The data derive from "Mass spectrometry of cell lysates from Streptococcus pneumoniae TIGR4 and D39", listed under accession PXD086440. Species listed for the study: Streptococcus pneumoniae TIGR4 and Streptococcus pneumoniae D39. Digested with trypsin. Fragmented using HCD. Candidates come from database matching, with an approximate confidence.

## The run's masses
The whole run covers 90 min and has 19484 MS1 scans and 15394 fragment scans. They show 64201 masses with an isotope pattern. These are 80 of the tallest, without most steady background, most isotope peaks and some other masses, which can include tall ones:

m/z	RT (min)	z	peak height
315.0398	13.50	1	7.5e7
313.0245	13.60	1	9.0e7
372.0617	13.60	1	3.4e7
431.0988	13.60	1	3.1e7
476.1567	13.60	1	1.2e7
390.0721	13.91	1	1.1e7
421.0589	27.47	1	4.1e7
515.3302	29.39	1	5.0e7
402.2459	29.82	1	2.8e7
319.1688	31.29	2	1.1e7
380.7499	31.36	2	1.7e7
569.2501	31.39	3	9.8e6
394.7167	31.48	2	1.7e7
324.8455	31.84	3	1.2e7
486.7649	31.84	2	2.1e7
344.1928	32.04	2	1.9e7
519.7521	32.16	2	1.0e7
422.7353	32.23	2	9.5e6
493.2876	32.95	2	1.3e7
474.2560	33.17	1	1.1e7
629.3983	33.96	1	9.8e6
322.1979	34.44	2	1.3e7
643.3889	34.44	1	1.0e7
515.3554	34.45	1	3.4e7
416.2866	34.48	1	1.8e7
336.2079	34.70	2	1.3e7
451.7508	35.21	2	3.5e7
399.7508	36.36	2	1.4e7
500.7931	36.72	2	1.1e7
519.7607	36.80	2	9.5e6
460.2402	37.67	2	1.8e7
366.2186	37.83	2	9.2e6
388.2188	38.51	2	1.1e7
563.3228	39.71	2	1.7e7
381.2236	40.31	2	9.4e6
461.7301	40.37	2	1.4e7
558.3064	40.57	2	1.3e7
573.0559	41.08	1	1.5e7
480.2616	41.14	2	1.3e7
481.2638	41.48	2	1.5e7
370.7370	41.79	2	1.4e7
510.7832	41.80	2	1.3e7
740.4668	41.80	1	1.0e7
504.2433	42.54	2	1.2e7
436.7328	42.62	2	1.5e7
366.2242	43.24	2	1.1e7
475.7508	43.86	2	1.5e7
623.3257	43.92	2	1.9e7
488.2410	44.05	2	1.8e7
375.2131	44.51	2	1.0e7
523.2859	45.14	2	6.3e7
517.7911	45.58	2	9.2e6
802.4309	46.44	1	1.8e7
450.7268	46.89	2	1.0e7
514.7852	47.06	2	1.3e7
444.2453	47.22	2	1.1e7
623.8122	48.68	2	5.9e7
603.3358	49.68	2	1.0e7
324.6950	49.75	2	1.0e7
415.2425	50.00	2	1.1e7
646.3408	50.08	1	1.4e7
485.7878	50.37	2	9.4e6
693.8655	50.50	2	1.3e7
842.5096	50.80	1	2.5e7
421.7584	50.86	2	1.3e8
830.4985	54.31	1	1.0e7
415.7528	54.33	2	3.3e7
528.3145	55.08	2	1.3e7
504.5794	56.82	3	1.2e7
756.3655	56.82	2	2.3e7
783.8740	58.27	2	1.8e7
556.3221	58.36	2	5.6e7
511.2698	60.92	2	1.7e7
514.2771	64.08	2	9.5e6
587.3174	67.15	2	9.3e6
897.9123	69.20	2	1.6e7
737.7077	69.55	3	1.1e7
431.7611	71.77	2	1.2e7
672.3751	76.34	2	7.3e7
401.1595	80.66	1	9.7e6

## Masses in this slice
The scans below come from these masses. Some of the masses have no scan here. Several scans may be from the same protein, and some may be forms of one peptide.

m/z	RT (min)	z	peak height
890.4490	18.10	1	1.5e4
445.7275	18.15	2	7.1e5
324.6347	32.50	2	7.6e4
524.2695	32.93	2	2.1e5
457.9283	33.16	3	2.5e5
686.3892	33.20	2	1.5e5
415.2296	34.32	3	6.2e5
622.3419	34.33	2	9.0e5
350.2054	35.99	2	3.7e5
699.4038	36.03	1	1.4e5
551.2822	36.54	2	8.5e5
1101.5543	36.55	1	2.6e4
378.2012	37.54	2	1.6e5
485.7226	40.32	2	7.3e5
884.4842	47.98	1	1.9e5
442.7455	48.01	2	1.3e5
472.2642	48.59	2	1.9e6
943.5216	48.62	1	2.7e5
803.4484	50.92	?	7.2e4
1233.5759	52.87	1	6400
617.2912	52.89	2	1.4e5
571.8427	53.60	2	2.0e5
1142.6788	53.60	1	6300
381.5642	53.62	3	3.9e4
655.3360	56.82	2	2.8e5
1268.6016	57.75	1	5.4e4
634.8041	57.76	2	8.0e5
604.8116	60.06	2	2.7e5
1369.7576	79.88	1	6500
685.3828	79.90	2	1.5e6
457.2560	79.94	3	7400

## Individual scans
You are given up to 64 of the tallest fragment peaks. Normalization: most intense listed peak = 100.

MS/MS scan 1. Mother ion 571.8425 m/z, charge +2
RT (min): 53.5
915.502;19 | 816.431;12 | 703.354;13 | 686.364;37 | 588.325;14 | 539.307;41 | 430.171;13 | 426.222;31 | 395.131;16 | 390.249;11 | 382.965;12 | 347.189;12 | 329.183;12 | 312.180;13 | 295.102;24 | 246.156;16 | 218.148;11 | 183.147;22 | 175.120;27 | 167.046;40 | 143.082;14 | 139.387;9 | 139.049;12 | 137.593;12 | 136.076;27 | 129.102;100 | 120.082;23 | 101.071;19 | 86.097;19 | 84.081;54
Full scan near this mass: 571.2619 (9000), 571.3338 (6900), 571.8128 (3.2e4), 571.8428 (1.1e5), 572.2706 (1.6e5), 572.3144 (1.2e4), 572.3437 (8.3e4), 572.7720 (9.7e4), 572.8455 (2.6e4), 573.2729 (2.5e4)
Ions assigned: {"84.081": "imm. K-NH3", "86.097": "imm. L/I", "101.071": "imm. Q", "129.102": "y1-H2O", "218.148": "y2", "329.183": "y3-H2O", "347.189": "y3", "588.325": "y5", "703.354": "y6", "816.431": "y7", "915.502": "y8"}
Top candidate: KVVLDLQEAK
Confidence in the match: confident, 99%
From: ATP-cone domain-containing protein (SPD_0680, A0A0H2ZMP4)

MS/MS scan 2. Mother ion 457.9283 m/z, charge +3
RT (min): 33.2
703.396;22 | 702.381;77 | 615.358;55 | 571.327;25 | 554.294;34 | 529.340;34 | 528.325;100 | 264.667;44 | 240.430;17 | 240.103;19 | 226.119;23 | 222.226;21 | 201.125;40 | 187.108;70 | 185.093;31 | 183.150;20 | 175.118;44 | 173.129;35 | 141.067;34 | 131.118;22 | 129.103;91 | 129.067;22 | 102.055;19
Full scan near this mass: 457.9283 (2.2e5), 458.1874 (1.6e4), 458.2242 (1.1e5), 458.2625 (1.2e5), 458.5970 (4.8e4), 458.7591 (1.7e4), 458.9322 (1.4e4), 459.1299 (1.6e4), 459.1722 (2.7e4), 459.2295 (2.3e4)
Ions assigned: {"175.118": "y1", "185.093": "internal-SP", "187.108": "internal-VS", "226.119": "internal-PQ", "264.667": "y4++", "528.325": "y4", "554.294": "b5-NH3", "571.327": "b5", "615.358": "y5", "702.381": "y6"}
Top candidate: KVQTNVSSPQKR
Confidence in the match: fairly confident, 90%
From: Small ribosomal subunit protein uS12 (rpsL, Q04MH9)

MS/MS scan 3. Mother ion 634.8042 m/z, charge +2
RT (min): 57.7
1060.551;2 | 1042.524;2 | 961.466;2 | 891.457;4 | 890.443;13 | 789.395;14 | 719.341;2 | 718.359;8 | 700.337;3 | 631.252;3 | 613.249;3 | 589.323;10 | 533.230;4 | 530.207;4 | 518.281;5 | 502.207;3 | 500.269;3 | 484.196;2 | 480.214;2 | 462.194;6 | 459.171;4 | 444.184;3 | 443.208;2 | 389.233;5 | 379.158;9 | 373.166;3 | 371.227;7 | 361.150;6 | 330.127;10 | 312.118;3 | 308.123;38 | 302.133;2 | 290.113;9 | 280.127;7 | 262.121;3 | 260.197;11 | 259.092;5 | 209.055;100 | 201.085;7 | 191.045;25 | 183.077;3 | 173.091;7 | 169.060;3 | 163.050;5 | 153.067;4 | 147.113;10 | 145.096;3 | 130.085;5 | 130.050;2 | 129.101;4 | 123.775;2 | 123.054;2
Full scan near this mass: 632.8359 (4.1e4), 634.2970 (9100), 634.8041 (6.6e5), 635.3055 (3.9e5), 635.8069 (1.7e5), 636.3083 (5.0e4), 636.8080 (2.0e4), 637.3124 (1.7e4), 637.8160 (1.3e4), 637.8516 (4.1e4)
Ions assigned: {"129.101": "y1-H2O", "130.085": "y1-NH3", "145.096": "internal-AT-CO", "147.113": "y1", "173.091": "internal-AT", "183.077": "internal-AE-H2O", "191.045": "b2-H2O", "201.085": "internal-AE", "209.055": "b2", "259.092": "internal-EE", "260.197": "y2", "280.127": "a3", "290.113": "b3-H2O", "302.133": "internal-TAE", "308.123": "b3", "312.118": "internal-EAE-H2O", "330.127": "internal-EAE", "361.150": "b4-H2O", "371.227": "y3-H2O", "379.158": "b4", "389.233": "y3", "459.171": "internal-EAEE", "462.194": "b5-H2O", "480.214": "b5", "500.269": "y4-H2O", "518.281": "y4", "533.230": "b6-H2O", "589.323": "y5", "700.337": "y6-H2O", "718.359": "y6", "789.395": "y7", "890.443": "y8", "961.466": "y9", "1042.524": "y10-H2O", "1060.551": "y10"}
Top candidate: EGVATAEAEEIK + a sodium ion in place of a proton (+21.982 Da) (site open)
Confidence in the match: fairly confident, 90%
From: Large ribosomal subunit protein bL12 (rplL, Q04JZ4)

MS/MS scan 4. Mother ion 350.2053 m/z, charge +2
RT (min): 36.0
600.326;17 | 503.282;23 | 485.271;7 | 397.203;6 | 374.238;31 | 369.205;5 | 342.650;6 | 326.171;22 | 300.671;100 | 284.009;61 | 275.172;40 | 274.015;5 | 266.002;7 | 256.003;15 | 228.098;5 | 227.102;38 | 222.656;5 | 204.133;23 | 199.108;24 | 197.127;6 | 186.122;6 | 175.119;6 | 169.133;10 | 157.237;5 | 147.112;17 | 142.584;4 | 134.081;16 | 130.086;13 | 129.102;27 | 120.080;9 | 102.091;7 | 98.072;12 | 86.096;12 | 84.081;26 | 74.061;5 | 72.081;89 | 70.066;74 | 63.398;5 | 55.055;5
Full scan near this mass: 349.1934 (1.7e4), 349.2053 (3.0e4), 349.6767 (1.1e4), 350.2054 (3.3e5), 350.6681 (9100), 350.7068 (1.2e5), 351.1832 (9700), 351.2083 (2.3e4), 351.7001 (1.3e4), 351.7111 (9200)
Ions assigned: {"70.066": "imm. P", "72.081": "imm. V", "84.081": "imm. K-NH3", "129.102": "y1-H2O", "130.086": "y1-NH3", "147.112": "y1", "169.133": "a2", "186.122": "y2-H2O", "197.127": "b2", "199.108": "internal-PE-CO", "204.133": "y2", "227.102": "internal-PE", "275.172": "y3", "300.671": "y6++", "326.171": "b3", "374.238": "y4", "485.271": "y5-H2O", "503.282": "y5", "600.326": "y6"}
Top candidate: VPEVAGK
Confidence in the match: confident, 99%
From: UDP-glucose 4-epimerase (cap4J, A0A0H2UNF8)

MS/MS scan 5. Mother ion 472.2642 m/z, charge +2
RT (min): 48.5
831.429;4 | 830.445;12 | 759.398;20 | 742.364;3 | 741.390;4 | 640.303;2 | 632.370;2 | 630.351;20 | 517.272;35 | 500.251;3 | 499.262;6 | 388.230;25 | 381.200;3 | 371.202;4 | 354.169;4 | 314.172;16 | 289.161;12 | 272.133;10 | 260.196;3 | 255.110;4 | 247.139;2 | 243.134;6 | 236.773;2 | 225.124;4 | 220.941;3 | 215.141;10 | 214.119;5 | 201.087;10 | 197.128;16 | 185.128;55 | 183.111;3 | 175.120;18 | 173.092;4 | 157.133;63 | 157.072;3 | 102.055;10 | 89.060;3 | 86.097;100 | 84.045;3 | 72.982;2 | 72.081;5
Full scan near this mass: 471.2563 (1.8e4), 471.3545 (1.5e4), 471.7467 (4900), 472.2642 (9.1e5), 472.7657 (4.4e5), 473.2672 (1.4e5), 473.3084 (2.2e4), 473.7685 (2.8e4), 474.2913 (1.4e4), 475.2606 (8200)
Ions assigned: {"72.081": "imm. V", "84.045": "imm. E-H2O", "86.097": "imm. L/I", "102.055": "imm. E", "157.133": "a2", "173.092": "internal-AE-CO", "175.120": "y1", "185.128": "b2", "201.087": "internal-AE", "214.119": "internal-VN", "225.124": "internal-EI-H2O", "243.134": "internal-EI", "272.133": "y2-NH3", "289.161": "y2", "314.172": "b3", "371.202": "y3-NH3", "388.230": "y3", "499.262": "y4-H2O", "517.272": "y4", "630.351": "y5", "741.390": "y6-H2O", "759.398": "y6"}
Top candidate: LAEIEVNR
Confidence in the match: confident, 99%
From: Large ribosomal subunit protein bL20 (rplT, Q04KW7)

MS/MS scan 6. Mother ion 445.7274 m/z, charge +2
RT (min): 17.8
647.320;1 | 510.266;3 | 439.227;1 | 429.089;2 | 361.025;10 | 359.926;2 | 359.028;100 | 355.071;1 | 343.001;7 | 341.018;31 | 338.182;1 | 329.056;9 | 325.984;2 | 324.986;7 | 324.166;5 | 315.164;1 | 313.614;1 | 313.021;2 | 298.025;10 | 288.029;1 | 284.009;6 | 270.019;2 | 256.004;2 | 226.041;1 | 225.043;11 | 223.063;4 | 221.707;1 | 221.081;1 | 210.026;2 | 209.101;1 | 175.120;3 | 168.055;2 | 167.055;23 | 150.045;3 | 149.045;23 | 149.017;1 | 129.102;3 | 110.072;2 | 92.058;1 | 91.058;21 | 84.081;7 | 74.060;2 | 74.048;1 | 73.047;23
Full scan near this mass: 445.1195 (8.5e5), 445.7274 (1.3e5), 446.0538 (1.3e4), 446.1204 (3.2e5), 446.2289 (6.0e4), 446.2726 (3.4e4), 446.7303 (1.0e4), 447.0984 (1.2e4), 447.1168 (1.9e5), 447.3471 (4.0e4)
Ions assigned: {"74.060": "imm. T", "84.081": "imm. K-NH3", "110.072": "imm. H", "175.120": "y1", "315.164": "y5-H2O++", "324.166": "y5++", "338.182": "y2", "439.227": "y3", "510.266": "y4", "647.320": "y5"}
Top candidate: KDHATYR
Confidence in the match: fairly confident, 90%
From: Small ribosomal subunit protein uS15 (rpsO, Q04JE2)

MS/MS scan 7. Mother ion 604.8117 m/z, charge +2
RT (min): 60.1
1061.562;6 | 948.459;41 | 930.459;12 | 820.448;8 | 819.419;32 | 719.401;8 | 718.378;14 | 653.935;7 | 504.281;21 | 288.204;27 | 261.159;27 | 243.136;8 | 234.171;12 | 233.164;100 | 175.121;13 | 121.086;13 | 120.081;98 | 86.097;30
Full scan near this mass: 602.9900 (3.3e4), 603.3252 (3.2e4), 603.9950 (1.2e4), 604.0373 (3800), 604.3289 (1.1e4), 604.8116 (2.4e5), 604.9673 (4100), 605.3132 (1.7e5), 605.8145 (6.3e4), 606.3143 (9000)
Ions assigned: {"86.097": "imm. L/I", "120.081": "imm. F", "121.086": "imm. F isotope", "175.121": "y1", "233.164": "a2", "243.136": "internal-LE", "261.159": "b2", "288.204": "y2", "504.281": "y4", "718.378": "y6", "819.419": "y7", "930.459": "y8-H2O", "948.459": "y8", "1061.562": "y9"}
Top candidate: FLETDVSEIR
Confidence in the match: confident, 99%
From: UDP-glucose 4-epimerase (cap4J, A0A0H2UNF8)

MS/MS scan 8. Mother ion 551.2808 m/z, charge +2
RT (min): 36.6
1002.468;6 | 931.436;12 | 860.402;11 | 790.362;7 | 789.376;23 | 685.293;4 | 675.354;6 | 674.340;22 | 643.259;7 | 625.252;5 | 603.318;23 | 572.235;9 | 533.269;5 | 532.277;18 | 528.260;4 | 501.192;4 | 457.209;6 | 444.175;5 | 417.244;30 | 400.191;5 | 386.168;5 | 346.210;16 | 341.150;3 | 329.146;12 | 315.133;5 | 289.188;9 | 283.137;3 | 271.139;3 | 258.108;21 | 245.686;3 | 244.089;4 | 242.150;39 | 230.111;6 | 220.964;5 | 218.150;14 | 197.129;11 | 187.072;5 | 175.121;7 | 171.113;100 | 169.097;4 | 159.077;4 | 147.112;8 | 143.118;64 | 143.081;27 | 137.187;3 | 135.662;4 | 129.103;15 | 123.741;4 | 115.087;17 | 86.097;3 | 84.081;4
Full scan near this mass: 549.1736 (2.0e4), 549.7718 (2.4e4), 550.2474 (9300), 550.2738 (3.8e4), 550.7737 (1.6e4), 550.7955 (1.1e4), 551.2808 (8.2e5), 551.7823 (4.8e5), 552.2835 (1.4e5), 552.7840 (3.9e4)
Ions assigned: {"84.081": "imm. K-NH3", "115.087": "internal-AA-CO", "129.103": "y1-H2O", "143.081": "internal-AA", "143.118": "a2", "147.112": "y1", "159.077": "internal-AD-CO", "171.113": "b2", "187.072": "internal-AD", "218.150": "y2", "242.150": "b3", "258.108": "internal-AAD", "271.139": "internal-AGAA", "289.188": "y3", "315.133": "internal-ADAG", "329.146": "internal-AAAD", "346.210": "y4", "417.244": "y5", "532.277": "y6", "603.318": "y7", "674.340": "y8", "789.376": "y9", "860.402": "y10", "931.436": "y11", "1002.468": "y12"}
Top candidate: VAAADAADAGAAK
Confidence in the match: confident, 99%
From: Large ribosomal subunit protein bL12 (rplL, Q04JZ4)

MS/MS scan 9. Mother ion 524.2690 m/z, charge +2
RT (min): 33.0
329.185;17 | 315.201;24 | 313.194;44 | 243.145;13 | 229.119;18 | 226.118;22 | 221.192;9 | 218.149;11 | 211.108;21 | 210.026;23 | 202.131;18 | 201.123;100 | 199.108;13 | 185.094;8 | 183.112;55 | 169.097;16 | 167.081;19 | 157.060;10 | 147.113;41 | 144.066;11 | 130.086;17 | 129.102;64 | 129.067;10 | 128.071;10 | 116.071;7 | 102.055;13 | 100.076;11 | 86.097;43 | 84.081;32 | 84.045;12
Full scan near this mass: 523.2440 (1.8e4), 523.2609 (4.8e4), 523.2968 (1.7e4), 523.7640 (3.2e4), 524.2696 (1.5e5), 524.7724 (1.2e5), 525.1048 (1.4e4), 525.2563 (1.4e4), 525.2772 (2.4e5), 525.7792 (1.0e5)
Ions assigned: none
Top candidate: no reliable match

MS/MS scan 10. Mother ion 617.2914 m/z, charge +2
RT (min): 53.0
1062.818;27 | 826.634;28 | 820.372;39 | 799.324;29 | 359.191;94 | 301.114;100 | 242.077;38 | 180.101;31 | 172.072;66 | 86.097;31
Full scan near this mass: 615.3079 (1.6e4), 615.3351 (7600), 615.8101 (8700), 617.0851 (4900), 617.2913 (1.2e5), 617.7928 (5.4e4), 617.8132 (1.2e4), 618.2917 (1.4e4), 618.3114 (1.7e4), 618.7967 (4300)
Ions assigned: {"86.097": "imm. L/I", "172.072": "b2", "301.114": "b3", "359.191": "y3", "820.372": "y7"}
Top candidate: NGEIAEFNPDK
Confidence in the match: fairly confident, 90%
From: ATP-cone domain-containing protein (SPD_0680, A0A0H2ZMP4)

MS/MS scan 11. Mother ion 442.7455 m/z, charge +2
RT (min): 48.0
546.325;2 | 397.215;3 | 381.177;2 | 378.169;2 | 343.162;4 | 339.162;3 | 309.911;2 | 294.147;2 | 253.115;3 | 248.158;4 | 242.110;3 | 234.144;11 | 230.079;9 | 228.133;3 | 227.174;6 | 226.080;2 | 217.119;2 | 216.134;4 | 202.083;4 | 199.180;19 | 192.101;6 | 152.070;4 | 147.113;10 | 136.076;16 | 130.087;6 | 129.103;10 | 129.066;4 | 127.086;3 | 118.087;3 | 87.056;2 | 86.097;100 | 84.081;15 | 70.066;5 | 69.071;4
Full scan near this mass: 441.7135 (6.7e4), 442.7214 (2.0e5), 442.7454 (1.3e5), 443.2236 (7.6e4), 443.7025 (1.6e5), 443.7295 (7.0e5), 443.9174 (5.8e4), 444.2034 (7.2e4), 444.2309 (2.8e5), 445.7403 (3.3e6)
Ions assigned: {"84.081": "imm. K-NH3", "86.097": "imm. L/I", "130.087": "y1-NH3", "147.113": "y1", "226.080": "b2", "228.133": "internal-NL", "248.158": "y2", "339.162": "b3", "546.325": "y5"}
Top candidate: (-17.03)-QNLAQVTK
Confidence in the match: fairly confident, 90%
From: ATP-cone domain-containing protein (SPD_0680, A0A0H2ZMP4)

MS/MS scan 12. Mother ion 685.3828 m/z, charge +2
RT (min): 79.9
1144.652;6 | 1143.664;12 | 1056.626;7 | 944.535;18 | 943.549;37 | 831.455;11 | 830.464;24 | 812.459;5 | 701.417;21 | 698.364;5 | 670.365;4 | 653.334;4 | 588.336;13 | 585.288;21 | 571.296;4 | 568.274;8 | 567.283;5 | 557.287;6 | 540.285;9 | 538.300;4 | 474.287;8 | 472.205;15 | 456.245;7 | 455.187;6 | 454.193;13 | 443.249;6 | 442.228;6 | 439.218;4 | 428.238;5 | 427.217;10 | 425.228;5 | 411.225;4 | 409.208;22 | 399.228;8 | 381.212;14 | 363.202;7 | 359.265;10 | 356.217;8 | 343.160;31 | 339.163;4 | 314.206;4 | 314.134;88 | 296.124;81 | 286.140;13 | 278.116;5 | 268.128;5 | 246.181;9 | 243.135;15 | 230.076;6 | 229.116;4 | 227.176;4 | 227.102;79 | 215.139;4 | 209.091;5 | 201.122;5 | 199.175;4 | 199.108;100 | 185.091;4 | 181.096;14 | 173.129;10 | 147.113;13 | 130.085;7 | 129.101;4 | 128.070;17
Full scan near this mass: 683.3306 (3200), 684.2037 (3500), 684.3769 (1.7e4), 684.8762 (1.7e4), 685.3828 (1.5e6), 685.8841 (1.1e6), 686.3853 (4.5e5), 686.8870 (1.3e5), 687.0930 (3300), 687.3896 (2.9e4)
Ions assigned: {"128.070": "a1", "129.101": "y1-H2O", "130.085": "y1-NH3", "147.113": "y1", "173.129": "internal-SI-CO", "199.108": "a2", "201.122": "internal-SI", "209.091": "b2-H2O", "215.139": "internal-LE-CO", "227.102": "b2", "227.176": "internal-IL", "229.116": "internal-DL", "230.076": "internal-ND", "243.135": "internal-LE", "246.181": "y2", "286.140": "a3", "296.124": "b3-H2O", "314.134": "b3", "314.206": "internal-SIL", "343.160": "internal-LND", "356.217": "internal-ILE", "359.265": "y3", "409.208": "b4-H2O", "427.217": "b4", "442.228": "internal-NDLV", "443.249": "internal-SILE", "456.245": "internal-LNDL", "472.205": "internal-ELND", "474.287": "y4", "588.336": "y5", "701.417": "y6", "812.459": "y7-H2O", "830.464": "y7", "943.549": "y8", "1056.626": "y9", "1143.664": "y10"}
Top candidate: (+26.02)-EASILELNDLVK
Confidence in the match: fairly confident, 85%
From: Large ribosomal subunit protein bL12 (rplL, Q04JZ4)

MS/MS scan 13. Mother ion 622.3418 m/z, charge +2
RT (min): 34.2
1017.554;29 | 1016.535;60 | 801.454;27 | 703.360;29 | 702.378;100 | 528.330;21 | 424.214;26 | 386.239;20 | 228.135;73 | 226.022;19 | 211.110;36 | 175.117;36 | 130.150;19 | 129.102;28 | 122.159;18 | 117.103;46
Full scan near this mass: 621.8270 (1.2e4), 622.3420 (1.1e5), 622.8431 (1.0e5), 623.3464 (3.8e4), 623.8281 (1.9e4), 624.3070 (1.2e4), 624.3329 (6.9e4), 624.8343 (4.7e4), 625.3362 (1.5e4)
Against scan 2, this peptide measures about 128.09 Da lighter. Recurring here: that scan's y1, y4 and y6.
Ions assigned: {"175.117": "y1", "211.110": "b2-NH3", "228.135": "b2", "528.330": "y4", "702.378": "y6", "801.454": "y7", "1016.535": "y9"}
Top candidate: VQTNVSSPQKR
Confidence in the match: confident, 99%
From: Small ribosomal subunit protein uS12 (rpsL, Q04MH9)

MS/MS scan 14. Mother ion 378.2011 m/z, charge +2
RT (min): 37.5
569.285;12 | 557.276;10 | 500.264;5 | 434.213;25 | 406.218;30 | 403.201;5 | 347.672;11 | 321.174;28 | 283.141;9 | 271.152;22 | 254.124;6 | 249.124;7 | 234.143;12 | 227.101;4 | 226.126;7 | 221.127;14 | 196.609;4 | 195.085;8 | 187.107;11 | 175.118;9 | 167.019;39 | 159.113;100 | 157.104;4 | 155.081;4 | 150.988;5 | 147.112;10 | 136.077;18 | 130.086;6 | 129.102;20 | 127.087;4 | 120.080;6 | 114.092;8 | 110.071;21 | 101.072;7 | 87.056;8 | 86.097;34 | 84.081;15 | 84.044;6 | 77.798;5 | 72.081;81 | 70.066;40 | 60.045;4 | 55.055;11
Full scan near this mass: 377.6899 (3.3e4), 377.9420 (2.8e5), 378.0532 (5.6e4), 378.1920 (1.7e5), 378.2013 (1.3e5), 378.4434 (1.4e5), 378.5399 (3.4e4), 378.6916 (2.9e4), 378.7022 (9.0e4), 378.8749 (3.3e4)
Ions assigned: {"60.045": "a1", "72.081": "imm. V", "84.081": "imm. K-NH3", "120.080": "imm. F", "129.102": "y1-H2O", "130.086": "y1-NH3", "147.112": "y1", "159.113": "a2", "187.107": "b2", "234.143": "y2", "321.174": "y3", "569.285": "y5"}
Top candidate: SVTFSSK
Confidence in the match: tentative, 55%
From: Cell division protein FtsX (ftsX, Q04LE4), if the peptide is right

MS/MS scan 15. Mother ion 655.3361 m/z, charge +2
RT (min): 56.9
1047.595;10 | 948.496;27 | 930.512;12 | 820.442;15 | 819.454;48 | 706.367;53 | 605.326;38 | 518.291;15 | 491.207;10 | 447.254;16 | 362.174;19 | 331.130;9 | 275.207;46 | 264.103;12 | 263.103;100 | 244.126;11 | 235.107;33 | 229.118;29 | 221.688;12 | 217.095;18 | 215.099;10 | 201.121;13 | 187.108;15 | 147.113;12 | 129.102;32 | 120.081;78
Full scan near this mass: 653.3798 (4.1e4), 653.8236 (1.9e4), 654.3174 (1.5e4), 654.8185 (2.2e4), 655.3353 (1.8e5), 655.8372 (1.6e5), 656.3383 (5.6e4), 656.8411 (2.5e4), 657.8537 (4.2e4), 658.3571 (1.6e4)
Ions assigned: {"120.081": "imm. F", "129.102": "y1-H2O", "147.113": "y1", "201.121": "internal-VE-CO", "229.118": "internal-VE", "235.107": "a2", "263.103": "b2", "275.207": "y2", "362.174": "b3", "447.254": "y4", "491.207": "b4", "518.291": "y5", "605.326": "y6", "706.367": "y7", "819.454": "y8", "948.496": "y9"}
Top candidate: FDVELTSAGDKK
Confidence in the match: confident, 99%
From: Large ribosomal subunit protein bL12 (rplL, Q04JZ4)

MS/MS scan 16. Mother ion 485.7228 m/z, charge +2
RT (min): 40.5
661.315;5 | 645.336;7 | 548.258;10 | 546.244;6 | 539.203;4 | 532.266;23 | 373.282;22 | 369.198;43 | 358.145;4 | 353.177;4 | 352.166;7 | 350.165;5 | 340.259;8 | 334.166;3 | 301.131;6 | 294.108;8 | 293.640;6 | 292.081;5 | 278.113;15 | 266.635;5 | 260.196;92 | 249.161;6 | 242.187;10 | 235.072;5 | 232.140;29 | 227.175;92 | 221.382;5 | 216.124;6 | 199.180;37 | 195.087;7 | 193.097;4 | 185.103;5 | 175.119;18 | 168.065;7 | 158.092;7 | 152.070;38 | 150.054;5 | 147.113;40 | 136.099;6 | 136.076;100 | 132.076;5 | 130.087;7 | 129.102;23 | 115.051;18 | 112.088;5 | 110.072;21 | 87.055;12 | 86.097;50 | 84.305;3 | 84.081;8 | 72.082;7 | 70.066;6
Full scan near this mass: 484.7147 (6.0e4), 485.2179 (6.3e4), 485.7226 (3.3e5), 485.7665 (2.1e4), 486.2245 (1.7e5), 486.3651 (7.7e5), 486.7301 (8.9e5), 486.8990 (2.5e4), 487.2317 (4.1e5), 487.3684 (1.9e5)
Ions assigned: none
Top candidate: unidentified

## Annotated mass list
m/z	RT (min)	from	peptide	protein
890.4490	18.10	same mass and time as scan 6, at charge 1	KDHATYR	rpsO
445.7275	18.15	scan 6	KDHATYR	rpsO
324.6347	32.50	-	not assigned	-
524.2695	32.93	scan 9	not assigned	-
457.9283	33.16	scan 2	KVQTNVSSPQKR	rpsL
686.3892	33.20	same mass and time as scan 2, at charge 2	KVQTNVSSPQKR	rpsL
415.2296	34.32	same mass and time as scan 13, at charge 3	VQTNVSSPQKR	rpsL
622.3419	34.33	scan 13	VQTNVSSPQKR	rpsL
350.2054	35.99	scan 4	VPEVAGK	cap4J
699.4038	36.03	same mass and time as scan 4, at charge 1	VPEVAGK	cap4J
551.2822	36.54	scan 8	VAAADAADAGAAK	rplL
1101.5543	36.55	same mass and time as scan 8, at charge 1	VAAADAADAGAAK	rplL
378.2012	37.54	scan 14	SVTFSSK (uncertain)	ftsX, if the peptide is right
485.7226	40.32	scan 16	not assigned	-
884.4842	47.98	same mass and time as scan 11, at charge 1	(-17.03)-QNLAQVTK	ATP-cone domain-containing protein (A0A0H2ZMP4)
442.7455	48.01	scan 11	(-17.03)-QNLAQVTK	ATP-cone domain-containing protein (A0A0H2ZMP4)
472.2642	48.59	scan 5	LAEIEVNR	rplT
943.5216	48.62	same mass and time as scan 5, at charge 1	LAEIEVNR	rplT
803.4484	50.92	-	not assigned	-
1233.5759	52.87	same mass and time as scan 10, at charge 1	NGEIAEFNPDK	ATP-cone domain-containing protein (A0A0H2ZMP4)
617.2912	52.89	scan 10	NGEIAEFNPDK	ATP-cone domain-containing protein (A0A0H2ZMP4)
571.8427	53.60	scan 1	KVVLDLQEAK	ATP-cone domain-containing protein (A0A0H2ZMP4)
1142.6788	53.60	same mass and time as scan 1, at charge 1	KVVLDLQEAK	ATP-cone domain-containing protein (A0A0H2ZMP4)
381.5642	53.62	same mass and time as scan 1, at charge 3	KVVLDLQEAK	ATP-cone domain-containing protein (A0A0H2ZMP4)
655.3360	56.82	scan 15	FDVELTSAGDKK	rplL
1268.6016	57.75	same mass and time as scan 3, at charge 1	EGVATAEAEEIK with a sodium ion in place of a proton (+21.982 Da) (unlocalised)	rplL
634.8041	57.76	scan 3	EGVATAEAEEIK + a sodium ion in place of a proton (+21.982 Da) (site open)	rplL
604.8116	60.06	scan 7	FLETDVSEIR	cap4J
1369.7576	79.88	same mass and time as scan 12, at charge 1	(+26.02)-EASILELNDLVK	rplL
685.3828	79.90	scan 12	(+26.02)-EASILELNDLVK	rplL
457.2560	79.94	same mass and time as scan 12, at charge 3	(+26.02)-EASILELNDLVK	rplL

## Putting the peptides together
- Scans 1, 10 and 11: 3 peptides of ATP-cone domain-containing protein (SPD_0680, A0A0H2ZMP4). These scans cover residues 7-17 and 38-55 of its 112 residues.
- Scans 2 and 13: 2 peptides of Small ribosomal subunit protein uS12 (rpsL, Q04MH9). These scans cover residues 33-44 of its 137 residues.
- Scans 3, 8, 12 and 15: 4 peptides of Large ribosomal subunit protein bL12 (rplL, Q04JZ4). These scans cover residues 14-25, 41-53, 56-67 and 98-109 of its 122 residues.
- Scans 4 and 7: 2 peptides of UDP-glucose 4-epimerase (cap4J, A0A0H2UNF8). These scans cover residues 26-35 and 55-61 of its 351 residues.